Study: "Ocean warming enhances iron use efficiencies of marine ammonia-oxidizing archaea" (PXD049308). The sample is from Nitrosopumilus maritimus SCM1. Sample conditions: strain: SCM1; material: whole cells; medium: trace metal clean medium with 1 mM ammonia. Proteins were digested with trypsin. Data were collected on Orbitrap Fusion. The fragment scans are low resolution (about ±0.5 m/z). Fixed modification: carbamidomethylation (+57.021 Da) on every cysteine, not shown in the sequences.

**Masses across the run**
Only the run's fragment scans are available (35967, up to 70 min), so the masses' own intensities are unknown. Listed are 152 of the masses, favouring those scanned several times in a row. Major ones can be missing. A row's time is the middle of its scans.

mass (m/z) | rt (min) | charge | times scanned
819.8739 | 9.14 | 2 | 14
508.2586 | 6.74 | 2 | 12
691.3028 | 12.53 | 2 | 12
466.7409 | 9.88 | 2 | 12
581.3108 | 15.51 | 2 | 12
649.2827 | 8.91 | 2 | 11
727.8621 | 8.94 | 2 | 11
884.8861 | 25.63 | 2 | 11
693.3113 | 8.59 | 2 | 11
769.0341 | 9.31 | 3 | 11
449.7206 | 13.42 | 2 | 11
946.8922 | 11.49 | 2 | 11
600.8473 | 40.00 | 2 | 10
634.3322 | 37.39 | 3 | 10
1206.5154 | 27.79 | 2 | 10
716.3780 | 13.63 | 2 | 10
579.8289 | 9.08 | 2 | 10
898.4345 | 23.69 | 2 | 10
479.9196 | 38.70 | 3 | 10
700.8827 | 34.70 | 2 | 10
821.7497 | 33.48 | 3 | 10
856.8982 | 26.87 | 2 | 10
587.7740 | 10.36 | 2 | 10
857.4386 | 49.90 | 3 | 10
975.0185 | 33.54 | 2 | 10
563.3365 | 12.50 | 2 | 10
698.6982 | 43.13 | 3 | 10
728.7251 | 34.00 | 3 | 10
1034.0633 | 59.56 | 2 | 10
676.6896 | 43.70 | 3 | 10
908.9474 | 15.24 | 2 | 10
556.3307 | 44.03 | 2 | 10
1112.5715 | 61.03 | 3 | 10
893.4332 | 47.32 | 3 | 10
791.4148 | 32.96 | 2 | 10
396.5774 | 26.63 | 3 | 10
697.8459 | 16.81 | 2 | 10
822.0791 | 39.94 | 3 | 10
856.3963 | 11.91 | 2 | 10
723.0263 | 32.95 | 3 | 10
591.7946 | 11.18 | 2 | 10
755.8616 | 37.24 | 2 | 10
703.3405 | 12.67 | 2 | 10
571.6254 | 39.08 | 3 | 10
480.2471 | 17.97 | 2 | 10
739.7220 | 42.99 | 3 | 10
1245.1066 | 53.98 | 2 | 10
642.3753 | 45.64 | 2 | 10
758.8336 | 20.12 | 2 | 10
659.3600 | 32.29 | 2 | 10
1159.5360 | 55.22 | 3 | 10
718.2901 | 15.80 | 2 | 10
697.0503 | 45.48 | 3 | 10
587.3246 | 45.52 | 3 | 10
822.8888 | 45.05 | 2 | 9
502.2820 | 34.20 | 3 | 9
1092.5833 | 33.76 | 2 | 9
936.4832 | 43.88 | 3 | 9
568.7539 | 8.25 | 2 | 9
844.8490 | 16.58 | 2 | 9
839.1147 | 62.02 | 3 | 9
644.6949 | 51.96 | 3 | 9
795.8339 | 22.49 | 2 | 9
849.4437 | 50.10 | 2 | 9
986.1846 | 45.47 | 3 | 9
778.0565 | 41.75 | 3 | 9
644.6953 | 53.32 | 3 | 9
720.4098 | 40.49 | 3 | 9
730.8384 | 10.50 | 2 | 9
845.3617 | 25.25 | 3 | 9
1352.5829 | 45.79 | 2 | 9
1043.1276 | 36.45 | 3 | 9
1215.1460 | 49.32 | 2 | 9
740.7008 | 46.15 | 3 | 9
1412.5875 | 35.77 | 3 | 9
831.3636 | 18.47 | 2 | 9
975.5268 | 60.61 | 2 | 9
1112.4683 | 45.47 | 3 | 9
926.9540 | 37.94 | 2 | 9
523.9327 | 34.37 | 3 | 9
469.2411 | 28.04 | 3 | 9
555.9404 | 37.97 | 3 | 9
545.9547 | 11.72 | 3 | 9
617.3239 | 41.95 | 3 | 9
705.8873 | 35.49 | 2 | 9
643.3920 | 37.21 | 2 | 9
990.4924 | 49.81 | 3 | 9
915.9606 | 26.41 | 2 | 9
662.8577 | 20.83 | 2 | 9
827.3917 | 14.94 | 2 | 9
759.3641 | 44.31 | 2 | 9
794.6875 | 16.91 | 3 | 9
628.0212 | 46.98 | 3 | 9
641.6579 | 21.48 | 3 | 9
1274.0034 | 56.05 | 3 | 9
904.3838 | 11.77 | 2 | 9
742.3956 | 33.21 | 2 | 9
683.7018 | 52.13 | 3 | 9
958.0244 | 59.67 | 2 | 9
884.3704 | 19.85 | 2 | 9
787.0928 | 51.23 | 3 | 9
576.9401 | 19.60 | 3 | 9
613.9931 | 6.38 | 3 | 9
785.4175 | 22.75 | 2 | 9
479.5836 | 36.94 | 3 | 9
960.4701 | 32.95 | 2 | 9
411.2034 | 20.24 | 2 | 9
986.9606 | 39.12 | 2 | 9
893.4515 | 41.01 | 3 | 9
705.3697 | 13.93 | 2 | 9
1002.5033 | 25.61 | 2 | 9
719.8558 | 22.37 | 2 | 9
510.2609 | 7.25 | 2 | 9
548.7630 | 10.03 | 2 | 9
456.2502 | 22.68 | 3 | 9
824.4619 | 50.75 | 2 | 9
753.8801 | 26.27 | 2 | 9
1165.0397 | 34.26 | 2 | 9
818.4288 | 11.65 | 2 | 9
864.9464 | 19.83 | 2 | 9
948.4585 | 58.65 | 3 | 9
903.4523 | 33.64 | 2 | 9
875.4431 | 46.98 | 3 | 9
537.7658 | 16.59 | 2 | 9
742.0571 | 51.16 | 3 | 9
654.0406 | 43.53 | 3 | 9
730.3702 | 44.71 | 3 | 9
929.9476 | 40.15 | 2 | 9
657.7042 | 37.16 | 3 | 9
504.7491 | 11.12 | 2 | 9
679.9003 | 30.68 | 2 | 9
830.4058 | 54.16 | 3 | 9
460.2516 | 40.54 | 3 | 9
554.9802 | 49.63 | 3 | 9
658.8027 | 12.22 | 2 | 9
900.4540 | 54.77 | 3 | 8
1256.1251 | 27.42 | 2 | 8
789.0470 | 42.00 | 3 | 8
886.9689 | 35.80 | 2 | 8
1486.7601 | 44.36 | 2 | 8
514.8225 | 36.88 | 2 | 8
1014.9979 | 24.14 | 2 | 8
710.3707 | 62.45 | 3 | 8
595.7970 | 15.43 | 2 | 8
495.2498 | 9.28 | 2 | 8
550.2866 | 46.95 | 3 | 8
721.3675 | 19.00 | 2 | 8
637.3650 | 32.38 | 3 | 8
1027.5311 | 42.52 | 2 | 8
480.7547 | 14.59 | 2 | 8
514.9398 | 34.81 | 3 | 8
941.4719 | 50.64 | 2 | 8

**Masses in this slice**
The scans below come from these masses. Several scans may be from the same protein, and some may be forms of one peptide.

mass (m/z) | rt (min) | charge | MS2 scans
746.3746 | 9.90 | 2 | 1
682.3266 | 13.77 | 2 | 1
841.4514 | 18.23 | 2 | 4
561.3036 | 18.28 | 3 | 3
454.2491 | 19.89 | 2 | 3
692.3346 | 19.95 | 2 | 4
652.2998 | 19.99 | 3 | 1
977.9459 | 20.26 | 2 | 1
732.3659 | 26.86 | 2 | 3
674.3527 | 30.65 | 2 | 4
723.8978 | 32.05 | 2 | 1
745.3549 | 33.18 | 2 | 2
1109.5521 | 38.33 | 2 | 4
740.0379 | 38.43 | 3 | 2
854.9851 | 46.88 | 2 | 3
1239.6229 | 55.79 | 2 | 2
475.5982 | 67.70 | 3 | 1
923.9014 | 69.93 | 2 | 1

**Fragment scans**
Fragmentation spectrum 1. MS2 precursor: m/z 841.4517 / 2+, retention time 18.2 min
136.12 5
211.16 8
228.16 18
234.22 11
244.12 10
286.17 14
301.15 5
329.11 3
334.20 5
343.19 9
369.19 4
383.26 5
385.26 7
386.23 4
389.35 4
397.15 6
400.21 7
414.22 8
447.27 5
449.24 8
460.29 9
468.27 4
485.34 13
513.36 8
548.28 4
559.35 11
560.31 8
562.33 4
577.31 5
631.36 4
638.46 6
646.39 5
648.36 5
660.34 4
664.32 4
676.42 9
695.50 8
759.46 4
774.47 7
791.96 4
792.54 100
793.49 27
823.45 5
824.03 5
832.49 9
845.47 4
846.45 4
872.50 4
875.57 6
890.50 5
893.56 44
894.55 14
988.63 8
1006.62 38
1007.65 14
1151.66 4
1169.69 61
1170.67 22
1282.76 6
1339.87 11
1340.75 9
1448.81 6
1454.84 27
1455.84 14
Fragment annotation: y_2 at 234.22 | y_6 at 638.46 | y_7 at 695.50 | y_8 at 792.54 | y_9 at 893.56 | y_9²⁺ at 447.27 | y_10 at 1006.62 | y_11 at 1169.69 | y_12 at 1282.76 | y_13 at 1339.87 | y_14 at 1454.84 | y_15²⁺ at 791.96 | b_2 at 228.16 | b_3 at 343.19 | b_4 at 400.21 | b_5 at 513.36 | b_6 at 676.42 | b_8 at 890.50 | b_14 at 1448.81 | y_8-H2O at 774.47 | y_9-H2O at 875.57 | y_10-H2O at 988.63 | y_11-H2O at 1151.66 | b_2-NH3 at 211.16 | b_4-NH3 at 383.26 | b_8-H2O at 872.50 | a_5 at 485.34 | a_6 at 648.36 | parent-H2O²⁺ at 832.49 | Imm-Y at 136.12 | y_8 iso1 at 793.49 | y_9 iso1 at 894.55 | y_10 iso1 at 1007.65 | y_11 iso1 at 1170.67 | y_13 iso1 at 1340.75 | y_14 iso1 at 1455.84
Match: VQDGLYLTPGPHAVSK
Conf.: near certain
Source protein: Thiamine thiazole synthase (thi4, A9A485)

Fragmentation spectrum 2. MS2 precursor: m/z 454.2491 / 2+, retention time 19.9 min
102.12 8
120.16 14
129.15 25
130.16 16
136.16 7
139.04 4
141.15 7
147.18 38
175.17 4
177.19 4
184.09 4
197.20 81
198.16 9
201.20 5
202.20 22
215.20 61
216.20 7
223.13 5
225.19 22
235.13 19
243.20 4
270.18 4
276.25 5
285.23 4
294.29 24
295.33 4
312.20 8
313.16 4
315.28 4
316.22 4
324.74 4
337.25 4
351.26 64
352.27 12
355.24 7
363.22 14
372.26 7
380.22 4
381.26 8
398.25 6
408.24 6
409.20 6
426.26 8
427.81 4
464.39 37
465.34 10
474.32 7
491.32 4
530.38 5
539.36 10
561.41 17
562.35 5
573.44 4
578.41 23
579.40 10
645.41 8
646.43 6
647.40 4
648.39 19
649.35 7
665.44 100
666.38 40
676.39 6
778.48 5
Fragment annotation: y_1 at 147.18 | y_2 at 294.29 | y_3 at 351.26 | y_4 at 464.39 | y_5 at 578.41 | y_6 at 665.44 | y_7 at 778.48 | b_2 at 243.20 | y_1-H2O at 129.15 | y_2-H2O at 276.25 | y_5-NH3 at 561.41 | y_6-NH3 at 648.39 | b_2-H2O at 225.19 | b_3-H2O at 312.20 | b_4-H2O at 426.26 | b_5-H2O at 539.36 | a_1 at 102.12 | a_2 at 215.20 | Imm-F at 120.16 | y_3 iso1 at 352.27 | y_4 iso1 at 465.34 | y_5-NH3 iso1 at 562.35 | y_5 iso1 at 579.40 | y_6-NH3 iso1 at 649.35 | y_6 iso1 at 666.38
Match: ELSNLGFK
Conf.: near certain
Source protein: Thiamine thiazole synthase (thi4, A9A485)

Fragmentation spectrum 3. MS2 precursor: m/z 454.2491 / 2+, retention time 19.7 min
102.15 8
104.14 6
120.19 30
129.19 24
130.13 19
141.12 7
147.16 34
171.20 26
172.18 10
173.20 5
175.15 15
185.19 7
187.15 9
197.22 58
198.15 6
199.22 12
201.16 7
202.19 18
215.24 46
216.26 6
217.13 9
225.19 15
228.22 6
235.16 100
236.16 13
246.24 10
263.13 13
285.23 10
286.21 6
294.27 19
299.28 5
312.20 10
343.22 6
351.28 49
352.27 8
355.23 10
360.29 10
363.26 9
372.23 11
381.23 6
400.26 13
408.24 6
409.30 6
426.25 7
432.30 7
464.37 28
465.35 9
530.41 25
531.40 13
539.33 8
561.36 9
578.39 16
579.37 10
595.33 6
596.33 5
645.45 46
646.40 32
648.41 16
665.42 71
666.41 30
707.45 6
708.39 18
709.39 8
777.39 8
Same precursor as scan 2 and at about the same time. Shared peaks include that scan's y_1, y_2, y_3, y_4, y_5 and y_6.
Fragment annotation: y_1 at 147.16 | y_2 at 294.27 | y_3 at 351.28 | y_4 at 464.37 | y_5 at 578.39 | y_6 at 665.42 | y_1-H2O at 129.19 | y_5-NH3 at 561.36 | y_6-NH3 at 648.41 | b_2-H2O at 225.19 | b_3-H2O at 312.20 | b_4-H2O at 426.25 | b_5-H2O at 539.33 | a_1 at 102.15 | a_2 at 215.24 | Imm-F at 120.19 | y_3 iso1 at 352.27 | y_4 iso1 at 465.35 | y_6 iso1 at 666.41
Match: ELSNLGFK
Conf.: near certain
Source protein: Thiamine thiazole synthase (thi4, A9A485)

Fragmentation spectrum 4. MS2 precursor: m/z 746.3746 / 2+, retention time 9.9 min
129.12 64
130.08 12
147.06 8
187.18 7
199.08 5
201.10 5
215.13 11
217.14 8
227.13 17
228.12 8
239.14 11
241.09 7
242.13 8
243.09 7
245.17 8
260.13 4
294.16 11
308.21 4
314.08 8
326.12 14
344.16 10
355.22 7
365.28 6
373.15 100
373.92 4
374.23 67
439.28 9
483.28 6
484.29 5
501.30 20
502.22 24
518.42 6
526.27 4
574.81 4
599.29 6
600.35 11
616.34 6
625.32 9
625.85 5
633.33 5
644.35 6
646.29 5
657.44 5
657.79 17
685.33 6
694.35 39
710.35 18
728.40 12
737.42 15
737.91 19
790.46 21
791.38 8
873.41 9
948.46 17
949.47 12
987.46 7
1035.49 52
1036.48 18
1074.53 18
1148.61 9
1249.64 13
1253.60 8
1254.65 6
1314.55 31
Fragment annotation: y_1 at 147.06 | y_6 at 790.46 | y_8 at 948.46 | y_9 at 1035.49 | y_9²⁺ at 518.42 | y_10 at 1148.61 | y_10²⁺ at 574.81 | y_11 at 1249.64 | y_11²⁺ at 625.32 | b_3 at 344.16 | y_1-H2O at 129.12 | y_7-H2O at 873.41 | y_11-H2O²⁺ at 616.34 | b_3-H2O at 326.12 | b_4-H2O at 439.28 | b_5-H2O at 526.27 | a_2 at 215.13 | parent-H2O²⁺ at 737.42 | y_6 iso1 at 791.38 | y_8 iso1 at 949.47 | y_9 iso1 at 1036.48
Match: ELTISGTPEECKK
Conf.: near certain
Source protein: Luciferase family protein (Nmar_0842, A9A5M7)

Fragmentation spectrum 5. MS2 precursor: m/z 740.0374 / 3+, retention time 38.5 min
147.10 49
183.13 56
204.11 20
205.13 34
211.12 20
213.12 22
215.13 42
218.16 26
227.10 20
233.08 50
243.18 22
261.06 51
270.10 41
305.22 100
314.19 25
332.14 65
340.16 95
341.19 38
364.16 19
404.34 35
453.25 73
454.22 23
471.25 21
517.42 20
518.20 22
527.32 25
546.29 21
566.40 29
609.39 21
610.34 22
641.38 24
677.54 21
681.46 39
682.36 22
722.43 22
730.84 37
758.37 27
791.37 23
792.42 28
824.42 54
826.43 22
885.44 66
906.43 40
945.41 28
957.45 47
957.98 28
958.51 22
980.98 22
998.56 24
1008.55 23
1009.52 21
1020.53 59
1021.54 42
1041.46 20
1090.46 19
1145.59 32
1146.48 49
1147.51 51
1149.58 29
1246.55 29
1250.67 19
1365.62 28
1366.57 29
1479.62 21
Fragment annotation: y_1 at 147.10 | y_2 at 218.16 | y_3 at 305.22 | y_4 at 404.34 | y_5 at 517.42 | y_6 at 677.54 | y_7 at 791.37 | y_8 at 906.43 | y_9 at 1020.53 | y_10 at 1149.58 | y_11 at 1250.67 | y_12 at 1365.62 | b_6²⁺ at 314.19 | b_17²⁺ at 957.45 | y_10-H2O²⁺ at 566.40 | b_6-H2O at 609.39 | b_7-H2O at 722.43 | y_9 iso1 at 1021.54 | y_12 iso1 at 1366.57
Match: SSIPIEILDTENDNCIVSAK
Conf.: near certain
Source protein: Uncharacterized protein (Nmar_0458, A9A168)

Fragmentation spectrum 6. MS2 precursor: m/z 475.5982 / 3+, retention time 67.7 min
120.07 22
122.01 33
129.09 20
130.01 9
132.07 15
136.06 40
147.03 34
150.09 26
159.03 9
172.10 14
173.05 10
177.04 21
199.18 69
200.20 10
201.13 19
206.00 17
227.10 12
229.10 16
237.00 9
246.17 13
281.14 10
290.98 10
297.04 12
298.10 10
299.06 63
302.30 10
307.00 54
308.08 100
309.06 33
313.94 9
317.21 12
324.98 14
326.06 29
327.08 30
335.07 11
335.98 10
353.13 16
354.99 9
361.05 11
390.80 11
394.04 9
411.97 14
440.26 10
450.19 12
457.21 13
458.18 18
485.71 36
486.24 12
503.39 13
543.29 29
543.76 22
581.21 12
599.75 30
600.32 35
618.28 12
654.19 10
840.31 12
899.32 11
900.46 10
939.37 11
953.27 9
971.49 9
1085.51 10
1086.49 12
Fragment annotation: y_1 at 147.03 | y_2 at 246.17 | y_3 at 317.21 | y_5 at 503.39 | y_6 at 618.28 | y_9 at 899.32 | y_9²⁺ at 450.19 | y_10²⁺ at 485.71 | y_11 at 1085.51 | y_11²⁺ at 543.29 | y_12²⁺ at 599.75 | b_2 at 227.10 | y_1-H2O at 129.09 | y_3-H2O at 299.06 | a_2 at 199.18
Match: IIIDASGHDSVAVK
Conf.: near certain
Source protein: Thiamine thiazole synthase (thi4, A9A485)

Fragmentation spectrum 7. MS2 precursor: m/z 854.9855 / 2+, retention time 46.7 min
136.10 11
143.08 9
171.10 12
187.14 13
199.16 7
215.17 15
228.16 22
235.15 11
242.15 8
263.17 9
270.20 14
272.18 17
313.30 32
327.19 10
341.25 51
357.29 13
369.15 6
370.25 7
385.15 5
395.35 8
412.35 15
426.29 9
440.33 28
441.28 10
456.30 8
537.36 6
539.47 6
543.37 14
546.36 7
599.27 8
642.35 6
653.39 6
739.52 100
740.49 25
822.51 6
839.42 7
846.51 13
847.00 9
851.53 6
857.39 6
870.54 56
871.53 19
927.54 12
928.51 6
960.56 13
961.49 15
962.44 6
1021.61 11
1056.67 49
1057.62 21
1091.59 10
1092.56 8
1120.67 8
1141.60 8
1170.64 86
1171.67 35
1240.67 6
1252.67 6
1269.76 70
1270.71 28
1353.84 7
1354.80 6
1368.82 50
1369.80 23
Fragment annotation: y_2 at 272.18 | y_3 at 385.15 | y_4 at 456.30 | y_5 at 543.37 | y_6 at 642.35 | y_7 at 739.52 | y_8 at 870.54 | y_9 at 1056.67 | y_10 at 1170.64 | y_11 at 1269.76 | y_12 at 1368.82 | b_2 at 171.10 | b_3 at 228.16 | b_4 at 341.25 | b_5 at 440.33 | b_6 at 539.47 | b_7 at 653.39 | b_8 at 839.42 | y_11-NH3 at 1252.67 | b_8-NH3 at 822.51 | a_2 at 143.08 | a_4 at 313.30 | a_5 at 412.35 | b_5 iso1 at 441.28 | y_7 iso1 at 740.49 | y_8 iso1 at 871.53 | y_9 iso1 at 1057.62 | y_10 iso1 at 1171.67 | y_11 iso1 at 1270.71 | y_12 iso1 at 1369.80
Match: VAGIVVNWMPVSALPR
Conf.: near certain
Source protein: Thiamine thiazole synthase (thi4, A9A485)

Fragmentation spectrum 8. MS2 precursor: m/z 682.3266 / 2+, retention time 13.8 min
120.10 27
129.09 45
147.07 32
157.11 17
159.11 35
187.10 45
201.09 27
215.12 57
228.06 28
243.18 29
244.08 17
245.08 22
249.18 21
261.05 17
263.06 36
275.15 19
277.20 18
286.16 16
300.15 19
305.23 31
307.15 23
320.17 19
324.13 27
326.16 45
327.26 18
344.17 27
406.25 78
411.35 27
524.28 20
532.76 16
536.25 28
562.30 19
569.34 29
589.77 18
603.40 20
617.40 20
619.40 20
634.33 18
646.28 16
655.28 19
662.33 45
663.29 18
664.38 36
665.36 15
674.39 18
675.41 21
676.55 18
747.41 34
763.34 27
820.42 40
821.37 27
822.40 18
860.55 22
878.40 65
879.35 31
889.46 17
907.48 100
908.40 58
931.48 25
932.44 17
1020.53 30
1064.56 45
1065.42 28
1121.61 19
Compared with scan 4, the neutral mass is about 128.10 Da lighter. Recurring here: that scan's b_3 and y_1. Shifted by that mass: scan 4's y_6 to 662.33 (y_5 here), y_8 to 820.42 (y_7 here), y_9 to 907.48 (y_8 here), y_10 to 1020.53 (y_9 here), y_11 to 1121.61 (y_10 here).
Fragment annotation: y_1 at 147.07 | y_2 at 307.15 | y_5 at 662.33 | y_6 at 763.34 | y_7 at 820.42 | y_8 at 907.48 | y_9 at 1020.53 | y_10 at 1121.61 | b_2 at 243.18 | b_3 at 344.17 | y_1-H2O at 129.09 | y_8-H2O at 889.46 | b_3-H2O at 326.16 | a_2 at 215.12 | y_5 iso1 at 663.29 | y_7 iso1 at 821.37 | y_8 iso1 at 908.40
Match: ELTISGTPEECK
Conf.: near certain
Source protein: Luciferase family protein (Nmar_0842, A9A5M7)

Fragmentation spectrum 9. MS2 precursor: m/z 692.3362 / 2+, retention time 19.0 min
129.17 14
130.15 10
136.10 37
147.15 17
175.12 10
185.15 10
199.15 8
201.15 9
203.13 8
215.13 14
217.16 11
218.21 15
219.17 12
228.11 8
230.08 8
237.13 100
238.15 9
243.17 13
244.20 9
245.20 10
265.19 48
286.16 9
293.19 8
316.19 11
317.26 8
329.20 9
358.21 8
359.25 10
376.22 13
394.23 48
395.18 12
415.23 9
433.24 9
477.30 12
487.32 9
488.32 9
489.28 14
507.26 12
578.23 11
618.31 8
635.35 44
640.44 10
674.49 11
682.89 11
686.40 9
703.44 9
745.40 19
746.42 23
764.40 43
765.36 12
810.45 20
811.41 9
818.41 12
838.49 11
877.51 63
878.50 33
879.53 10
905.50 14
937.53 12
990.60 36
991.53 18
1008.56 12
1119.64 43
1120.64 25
Fragment annotation: y_1 at 147.15 | y_4 at 477.30 | y_5 at 578.23 | y_6 at 635.35 | y_7 at 764.40 | y_8 at 877.51 | y_9 at 990.60 | y_10 at 1119.64 | b_2 at 265.19 | b_3 at 394.23 | b_4 at 507.26 | b_9 at 1008.56 | y_1-H2O at 129.17 | y_2-NH3 at 245.20 | y_3-H2O at 358.21 | y_3-NH3 at 359.25 | y_6-NH3 at 618.31 | y_7-H2O at 746.42 | b_4-H2O at 489.28 | a_2 at 237.13 | y_3 or b_3-H2O at 376.22 | Imm-Y at 136.10 | b_3 iso1 at 395.18 | y_7 iso1 at 765.36 | y_8 iso1 at 878.50 | y_9 iso1 at 991.53 | y_10 iso1 at 1120.64
Match: TYEILEGTTNDK
Conf.: near certain
Source protein: Ion transport protein (Nmar_1005, A9A3G9)

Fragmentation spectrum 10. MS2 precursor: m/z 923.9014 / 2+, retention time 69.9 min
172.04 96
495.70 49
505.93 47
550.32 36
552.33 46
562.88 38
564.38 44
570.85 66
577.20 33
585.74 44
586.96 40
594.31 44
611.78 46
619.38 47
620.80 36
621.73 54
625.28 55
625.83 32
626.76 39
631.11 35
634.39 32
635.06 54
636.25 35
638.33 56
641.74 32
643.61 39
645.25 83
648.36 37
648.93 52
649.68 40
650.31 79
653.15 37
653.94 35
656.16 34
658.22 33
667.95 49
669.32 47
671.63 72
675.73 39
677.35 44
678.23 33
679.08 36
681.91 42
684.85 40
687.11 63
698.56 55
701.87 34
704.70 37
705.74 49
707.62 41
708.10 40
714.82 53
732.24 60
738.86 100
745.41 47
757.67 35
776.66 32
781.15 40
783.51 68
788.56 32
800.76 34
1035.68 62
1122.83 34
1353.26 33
Fragment annotation: none made
Match: [Acetyl]-MSHQFSSQSAFSSMSR
Conf.: long shot

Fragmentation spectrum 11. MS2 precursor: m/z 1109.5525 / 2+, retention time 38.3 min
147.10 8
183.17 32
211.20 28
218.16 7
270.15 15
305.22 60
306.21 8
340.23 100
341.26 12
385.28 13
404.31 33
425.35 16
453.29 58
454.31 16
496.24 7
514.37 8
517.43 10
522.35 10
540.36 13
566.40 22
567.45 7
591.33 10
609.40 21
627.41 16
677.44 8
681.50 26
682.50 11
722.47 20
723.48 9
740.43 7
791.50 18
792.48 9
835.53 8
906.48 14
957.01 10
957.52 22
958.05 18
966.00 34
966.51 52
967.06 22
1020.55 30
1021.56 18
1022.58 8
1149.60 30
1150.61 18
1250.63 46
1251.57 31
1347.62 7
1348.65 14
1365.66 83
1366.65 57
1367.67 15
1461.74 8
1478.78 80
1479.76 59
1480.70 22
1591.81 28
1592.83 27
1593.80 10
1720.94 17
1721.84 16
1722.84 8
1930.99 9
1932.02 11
The same neutral mass as scan 5, at another charge and at about the same time. Recurring here: that scan's y_5, y_6, y_7, y_8, y_9, y_10, y_11 and y_12.
Fragment annotation: y_2 at 218.16 | y_3 at 305.22 | y_4 at 404.31 | y_5 at 517.43 | y_6 at 677.44 | y_7 at 791.50 | y_8 at 906.48 | y_9 at 1020.55 | y_10 at 1149.60 | y_11 at 1250.63 | y_12 at 1365.66 | y_13 at 1478.78 | y_14 at 1591.81 | y_15 at 1720.94 | y_17 at 1930.99 | y_17²⁺ at 966.00 | b_4 at 385.28 | b_6 at 627.41 | b_7 at 740.43 | y_10-H2O²⁺ at 566.40 | y_12-H2O at 1347.62 | y_12-NH3 at 1348.65 | y_13-NH3 at 1461.74 | y_17-H2O²⁺ at 957.01 | b_3-H2O at 270.15 | b_6-H2O at 609.40 | b_7-H2O at 722.47 | b_8-H2O at 835.53 | b_7-H2O iso1 at 723.48 | y_7 iso1 at 792.48 | y_9 iso1 at 1021.56 | y_10 iso1 at 1150.61 | y_11 iso1 at 1251.57 | y_12 iso1 at 1366.65 | y_13 iso1 at 1479.76 | y_14 iso1 at 1592.83 | y_15 iso1 at 1721.84 | y_17 iso1 at 1932.02
Match: SSIPIEILDTENDNCIVSAK
Conf.: near certain
Source protein: Uncharacterized protein (Nmar_0458, A9A168)

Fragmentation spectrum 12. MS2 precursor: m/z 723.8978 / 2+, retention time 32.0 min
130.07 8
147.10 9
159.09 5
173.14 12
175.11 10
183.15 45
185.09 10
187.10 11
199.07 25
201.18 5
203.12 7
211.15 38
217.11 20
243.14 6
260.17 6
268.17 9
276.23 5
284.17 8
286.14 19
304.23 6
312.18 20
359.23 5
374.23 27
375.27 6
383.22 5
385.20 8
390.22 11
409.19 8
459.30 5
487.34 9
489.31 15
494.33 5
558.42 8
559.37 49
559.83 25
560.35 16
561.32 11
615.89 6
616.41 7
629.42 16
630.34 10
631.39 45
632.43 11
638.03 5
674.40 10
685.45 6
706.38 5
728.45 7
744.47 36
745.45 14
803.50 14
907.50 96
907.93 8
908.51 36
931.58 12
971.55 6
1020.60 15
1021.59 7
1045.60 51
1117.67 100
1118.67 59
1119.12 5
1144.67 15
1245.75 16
Fragment annotation: y_1 at 147.10 | y_2 at 276.23 | y_3 at 390.22 | y_4 at 489.31 | y_5 at 560.35 | y_6 at 631.39 | y_7 at 744.47 | y_8 at 907.50 | y_9 at 1020.60 | y_10 at 1117.67 | y_10²⁺ at 559.37 | y_11²⁺ at 615.89 | b_2 at 217.11 | y_1-NH3 at 130.07 | b_2-H2O at 199.07 | b_3-H2O at 312.18 | b_4-H2O at 409.19 | b_6-H2O at 685.45 | y_6 iso1 at 632.43 | y_7 iso1 at 745.45 | y_9 iso1 at 1021.59 | y_10 iso1 at 1118.67
Match: ESIPIYIAAVNEK
Conf.: near certain
Source protein: Luciferase family protein (Nmar_0842, A9A5M7)

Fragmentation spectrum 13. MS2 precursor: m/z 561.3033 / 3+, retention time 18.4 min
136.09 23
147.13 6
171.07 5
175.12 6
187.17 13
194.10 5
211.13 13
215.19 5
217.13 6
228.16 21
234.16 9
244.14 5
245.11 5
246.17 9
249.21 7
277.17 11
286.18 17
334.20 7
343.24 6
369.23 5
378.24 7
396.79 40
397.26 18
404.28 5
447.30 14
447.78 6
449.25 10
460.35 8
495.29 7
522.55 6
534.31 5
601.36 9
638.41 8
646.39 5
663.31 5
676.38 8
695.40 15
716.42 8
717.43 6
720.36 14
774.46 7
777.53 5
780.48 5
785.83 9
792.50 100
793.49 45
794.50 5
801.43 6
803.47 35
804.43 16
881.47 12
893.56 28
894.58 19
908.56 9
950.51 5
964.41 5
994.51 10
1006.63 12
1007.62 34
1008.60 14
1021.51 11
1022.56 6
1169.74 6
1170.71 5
Same neutral mass as scan 1, at another charge and at about the same time. The peaks in common include scan 1's y_2, y_6, y_7, y_8, y_9, y_9²⁺, y_10 and y_11.
Fragment annotation: y_1 at 147.13 | y_2 at 234.16 | y_4 at 404.28 | y_6 at 638.41 | y_7 at 695.40 | y_8 at 792.50 | y_8²⁺ at 396.79 | y_9 at 893.56 | y_9²⁺ at 447.30 | y_10 at 1006.63 | y_11 at 1169.74 | b_2 at 228.16 | b_3 at 343.24 | b_6 at 676.38 | y_2-NH3 at 217.13 | y_8-H2O at 774.46 | b_2-NH3 at 211.13 | Imm-Y at 136.09 | y_8 iso1 at 793.49 | y_9 iso1 at 894.58 | y_11 iso1 at 1170.71
Match: VQDGLYLTPGPHAVSK
Conf.: near certain
Source protein: Thiamine thiazole synthase (thi4, A9A485)

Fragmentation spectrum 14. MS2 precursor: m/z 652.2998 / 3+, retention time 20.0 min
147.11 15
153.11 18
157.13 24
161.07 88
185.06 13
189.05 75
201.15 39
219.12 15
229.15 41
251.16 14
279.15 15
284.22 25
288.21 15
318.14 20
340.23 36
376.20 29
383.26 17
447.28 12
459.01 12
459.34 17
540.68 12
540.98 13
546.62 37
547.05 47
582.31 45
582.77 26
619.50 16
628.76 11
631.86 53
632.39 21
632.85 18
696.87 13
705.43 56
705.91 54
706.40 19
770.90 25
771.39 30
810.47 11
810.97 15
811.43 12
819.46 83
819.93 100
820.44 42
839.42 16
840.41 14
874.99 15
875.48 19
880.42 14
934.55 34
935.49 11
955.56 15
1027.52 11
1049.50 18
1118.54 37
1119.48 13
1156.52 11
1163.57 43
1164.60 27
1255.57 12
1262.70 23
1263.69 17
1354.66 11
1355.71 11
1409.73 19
Fragment annotation: y_1 at 147.11 | y_2 at 284.22 | y_3 at 383.26 | y_5 at 619.50 | y_8 at 934.55 | y_9 at 1049.50 | y_10 at 1163.57 | y_10²⁺ at 582.31 | y_11 at 1262.70 | y_11²⁺ at 631.86 | y_12 at 1409.73 | y_12²⁺ at 705.43 | y_13²⁺ at 770.90 | y_14²⁺ at 819.46 | y_14³⁺ at 547.05 | b_2 at 189.05 | b_3 at 318.14 | y_8-H2O²⁺ at 459.01 | y_14-H2O²⁺ at 810.47 | y_15-H2O²⁺ at 874.99 | a_2 at 161.07 | y_8 iso1 at 935.49 | y_10 iso1 at 1164.60 | y_11 iso1 at 1263.69
Match: GMEPMFVNDGEEHVVHK
Conf.: near certain
Source protein: Thiamine thiazole synthase (thi4, A9A485)

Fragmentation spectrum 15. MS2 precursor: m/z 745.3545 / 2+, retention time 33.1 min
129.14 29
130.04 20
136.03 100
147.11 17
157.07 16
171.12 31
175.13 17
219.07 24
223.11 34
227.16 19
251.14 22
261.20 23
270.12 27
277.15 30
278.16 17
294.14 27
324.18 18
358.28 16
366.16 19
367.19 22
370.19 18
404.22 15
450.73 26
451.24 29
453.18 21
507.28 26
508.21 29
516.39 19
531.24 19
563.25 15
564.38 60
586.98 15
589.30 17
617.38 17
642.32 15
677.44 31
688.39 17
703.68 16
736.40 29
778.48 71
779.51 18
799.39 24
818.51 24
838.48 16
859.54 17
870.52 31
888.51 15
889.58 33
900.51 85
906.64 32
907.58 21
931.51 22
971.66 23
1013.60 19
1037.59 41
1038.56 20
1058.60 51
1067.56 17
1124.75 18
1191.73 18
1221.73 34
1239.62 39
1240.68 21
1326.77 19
Fragment annotation: y_1 at 147.11 | y_2 at 294.14 | y_4 at 507.28 | y_5 at 564.38 | y_6 at 677.44 | y_7 at 778.48 | y_8 at 906.64 | y_9 at 1037.59 | y_10 at 1124.75 | y_11 at 1239.62 | y_12 at 1326.77 | b_2 at 251.14 | b_3 at 366.16 | b_4 at 453.18 | y_1-H2O at 129.14 | y_2-NH3 at 277.15 | y_8-H2O at 888.51 | a_2 at 223.11 | parent-H2O²⁺ at 736.40 | y_7 iso1 at 779.51 | y_8 iso1 at 907.58 | y_9 iso1 at 1038.56 | y_11 iso1 at 1240.68
Match: YSDSMQTLGNVFK
Conf.: near certain
Source protein: Ion transport protein (Nmar_1005, A9A3G9)

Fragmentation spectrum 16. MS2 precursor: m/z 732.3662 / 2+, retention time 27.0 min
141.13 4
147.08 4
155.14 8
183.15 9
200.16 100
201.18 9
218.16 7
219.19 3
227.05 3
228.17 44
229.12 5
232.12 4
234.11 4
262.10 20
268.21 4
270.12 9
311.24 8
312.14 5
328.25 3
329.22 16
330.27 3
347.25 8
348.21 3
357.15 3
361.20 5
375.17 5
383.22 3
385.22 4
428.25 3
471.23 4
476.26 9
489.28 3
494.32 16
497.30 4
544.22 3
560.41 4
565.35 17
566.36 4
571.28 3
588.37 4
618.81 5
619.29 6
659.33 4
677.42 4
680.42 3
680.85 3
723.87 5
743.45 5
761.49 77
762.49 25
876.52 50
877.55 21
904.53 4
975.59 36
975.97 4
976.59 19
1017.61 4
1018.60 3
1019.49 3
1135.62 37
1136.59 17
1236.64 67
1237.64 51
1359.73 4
Fragment annotation: y_1 at 147.08 | y_2 at 218.16 | y_3 at 347.25 | y_4 at 494.32 | y_5 at 565.35 | y_7 at 761.49 | y_8 at 876.52 | y_9 at 975.59 | y_10 at 1135.62 | y_11 at 1236.64 | y_11²⁺ at 618.81 | b_2 at 228.17 | b_3 at 329.22 | b_4 at 489.28 | b_5 at 588.37 | y_4-H2O at 476.26 | y_7-H2O at 743.45 | b_3-H2O at 311.24 | b_4-H2O at 471.23 | b_5-NH3 at 571.28 | a_2 at 200.16 | a_5 at 560.41 | y_5 iso1 at 566.36 | y_7 iso1 at 762.49 | y_8 iso1 at 877.55 | y_10 iso1 at 1136.59 | y_11 iso1 at 1237.64
Match: NITCVDPVAFEAK
Conf.: near certain
Source protein: Thiamine thiazole synthase (thi4, A9A485)

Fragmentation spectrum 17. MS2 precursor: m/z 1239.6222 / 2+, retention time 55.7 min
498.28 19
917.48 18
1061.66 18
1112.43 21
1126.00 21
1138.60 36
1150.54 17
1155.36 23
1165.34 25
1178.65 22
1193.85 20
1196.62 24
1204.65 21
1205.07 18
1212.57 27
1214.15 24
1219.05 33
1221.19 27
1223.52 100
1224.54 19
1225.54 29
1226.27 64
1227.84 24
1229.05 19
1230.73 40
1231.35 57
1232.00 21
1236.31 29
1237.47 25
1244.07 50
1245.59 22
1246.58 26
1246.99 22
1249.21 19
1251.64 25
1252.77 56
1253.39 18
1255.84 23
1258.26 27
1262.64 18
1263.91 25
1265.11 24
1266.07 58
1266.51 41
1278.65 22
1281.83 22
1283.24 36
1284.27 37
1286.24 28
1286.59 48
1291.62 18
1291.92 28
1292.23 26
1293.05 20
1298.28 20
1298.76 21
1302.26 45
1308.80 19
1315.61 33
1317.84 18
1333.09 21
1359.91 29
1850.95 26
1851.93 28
Fragment annotation: y_10 at 1138.60 | y_11 at 1252.77 | y_16 at 1850.95 | b_5-NH3 at 498.28 | b_10-H2O at 1061.66 | parent-H2O²⁺ at 1230.73 | y_16 iso1 at 1851.93
Match: QTGIDLPIIQFNPVGDTMESFR
Conf.: toss-up
Source protein: Luciferase family protein (Nmar_0842, A9A5M7), if the peptide is right

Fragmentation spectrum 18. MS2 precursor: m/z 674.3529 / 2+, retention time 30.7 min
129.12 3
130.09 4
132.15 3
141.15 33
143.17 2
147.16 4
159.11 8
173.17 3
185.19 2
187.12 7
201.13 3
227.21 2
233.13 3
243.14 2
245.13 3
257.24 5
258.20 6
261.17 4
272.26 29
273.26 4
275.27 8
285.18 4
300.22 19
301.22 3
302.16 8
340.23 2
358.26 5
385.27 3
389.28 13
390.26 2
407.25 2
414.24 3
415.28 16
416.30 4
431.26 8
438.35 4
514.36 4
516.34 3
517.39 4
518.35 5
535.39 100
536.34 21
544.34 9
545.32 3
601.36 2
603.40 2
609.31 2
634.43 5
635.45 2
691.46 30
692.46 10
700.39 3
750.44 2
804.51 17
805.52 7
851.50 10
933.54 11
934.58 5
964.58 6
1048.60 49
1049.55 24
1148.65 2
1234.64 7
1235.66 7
Fragment annotation: y_1 at 147.16 | y_2 at 275.27 | y_3 at 438.35 | y_4 at 535.39 | y_5 at 634.43 | y_6 at 691.46 | y_7 at 804.51 | y_8 at 933.54 | y_9 at 1048.60 | y_10 at 1234.64 | b_2 at 300.22 | b_3 at 415.28 | b_4 at 544.34 | y_1-H2O at 129.12 | y_1-NH3 at 130.09 | y_2-H2O at 257.24 | y_2-NH3 at 258.20 | y_4-H2O at 517.39 | y_4-NH3 at 518.35 | a_2 at 272.26 | a_4 at 516.34 | Imm-W at 159.11 | b_3 iso1 at 416.30 | y_4 iso1 at 536.34 | b_4 iso1 at 545.32 | y_5 iso1 at 635.45 | y_6 iso1 at 692.46 | y_7 iso1 at 805.52 | y_8 iso1 at 934.58 | y_9 iso1 at 1049.55 | y_10 iso1 at 1235.66
Match: IWDELGVPYQK
Conf.: near certain
Source protein: Thiamine thiazole synthase (thi4, A9A485)

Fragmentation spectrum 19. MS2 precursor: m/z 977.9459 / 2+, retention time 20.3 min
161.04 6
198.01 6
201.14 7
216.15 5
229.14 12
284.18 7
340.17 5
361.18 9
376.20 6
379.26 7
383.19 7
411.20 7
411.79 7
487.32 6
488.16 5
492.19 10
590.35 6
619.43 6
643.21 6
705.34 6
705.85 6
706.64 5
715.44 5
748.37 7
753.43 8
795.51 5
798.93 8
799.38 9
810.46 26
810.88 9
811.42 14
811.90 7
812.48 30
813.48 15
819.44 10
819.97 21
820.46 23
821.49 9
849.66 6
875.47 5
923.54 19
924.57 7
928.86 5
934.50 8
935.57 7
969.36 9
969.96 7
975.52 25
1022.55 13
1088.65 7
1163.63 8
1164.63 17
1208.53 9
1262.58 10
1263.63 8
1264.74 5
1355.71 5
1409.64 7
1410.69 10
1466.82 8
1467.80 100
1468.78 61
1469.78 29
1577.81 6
Same neutral mass as scan 14, in a different charge state and at about the same time. The peaks in common include scan 14's y_3, y_5, y_8, y_10, y_11, y_12, y_12²⁺ and y_14²⁺.
Fragment annotation: y_2 at 284.18 | y_3 at 383.19 | y_5 at 619.43 | y_6 at 748.37 | y_8 at 934.50 | y_10 at 1163.63 | y_11 at 1262.58 | y_12 at 1409.64 | y_12²⁺ at 705.34 | y_14²⁺ at 819.44 | y_14-H2O²⁺ at 810.46 | a_2 at 161.04 | y_11 iso1 at 1263.63
Match: GMEPMFVNDGEEHVVHK
Conf.: very likely
Source protein: Thiamine thiazole synthase (thi4, A9A485)

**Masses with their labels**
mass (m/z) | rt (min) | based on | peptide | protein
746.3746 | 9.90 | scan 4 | ELTISGTPEECKK | Luciferase family protein (A9A5M7)
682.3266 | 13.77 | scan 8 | ELTISGTPEECK | Luciferase family protein (A9A5M7)
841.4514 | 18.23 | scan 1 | VQDGLYLTPGPHAVSK | thi4
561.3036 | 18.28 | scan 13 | VQDGLYLTPGPHAVSK | thi4
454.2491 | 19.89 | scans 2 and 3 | ELSNLGFK | thi4
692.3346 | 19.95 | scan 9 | TYEILEGTTNDK | Ion transport protein (A9A3G9)
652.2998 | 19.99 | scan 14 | GMEPMFVNDGEEHVVHK | thi4
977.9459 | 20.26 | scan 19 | GMEPMFVNDGEEHVVHK | thi4
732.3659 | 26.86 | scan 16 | NITCVDPVAFEAK | thi4
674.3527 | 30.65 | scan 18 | IWDELGVPYQK | thi4
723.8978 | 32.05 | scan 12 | ESIPIYIAAVNEK | Luciferase family protein (A9A5M7)
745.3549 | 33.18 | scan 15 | YSDSMQTLGNVFK | Ion transport protein (A9A3G9)
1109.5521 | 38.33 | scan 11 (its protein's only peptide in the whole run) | SSIPIEILDTENDNCIVSAK | Uncharacterized protein (A9A168) (rests on one peptide)
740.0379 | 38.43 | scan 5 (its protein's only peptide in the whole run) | SSIPIEILDTENDNCIVSAK | Uncharacterized protein (A9A168) (rests on one peptide)
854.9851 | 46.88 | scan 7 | VAGIVVNWMPVSALPR | thi4
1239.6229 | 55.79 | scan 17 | QTGIDLPIIQFNPVGDTMESFR (uncertain) | Luciferase family protein (A9A5M7), if the peptide is right
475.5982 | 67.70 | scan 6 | IIIDASGHDSVAVK | thi4
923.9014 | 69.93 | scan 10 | [Acetyl]-MSHQFSSQSAFSSMSR (only a guess) | -

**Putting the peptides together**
- Scans 1, 2, 3, 6, 7, 13, 14, 16, 18 and 19: 7 peptides of Thiamine thiazole synthase (thi4, A9A485). These scans cover residues 57-64, 97-123, 151-193 and 205-221 of its 272 residues.
- Scans 4, 8 and 12: 3 peptides of Luciferase family protein (Nmar_0842, A9A5M7). These scans cover residues 151-163 and 272-284 of its 321 residues. Scan 17 may belong here too.
- Scans 9 and 15: 2 peptides of Ion transport protein (Nmar_1005, A9A3G9). These scans cover residues 9-20 and 139-151 of its 267 residues.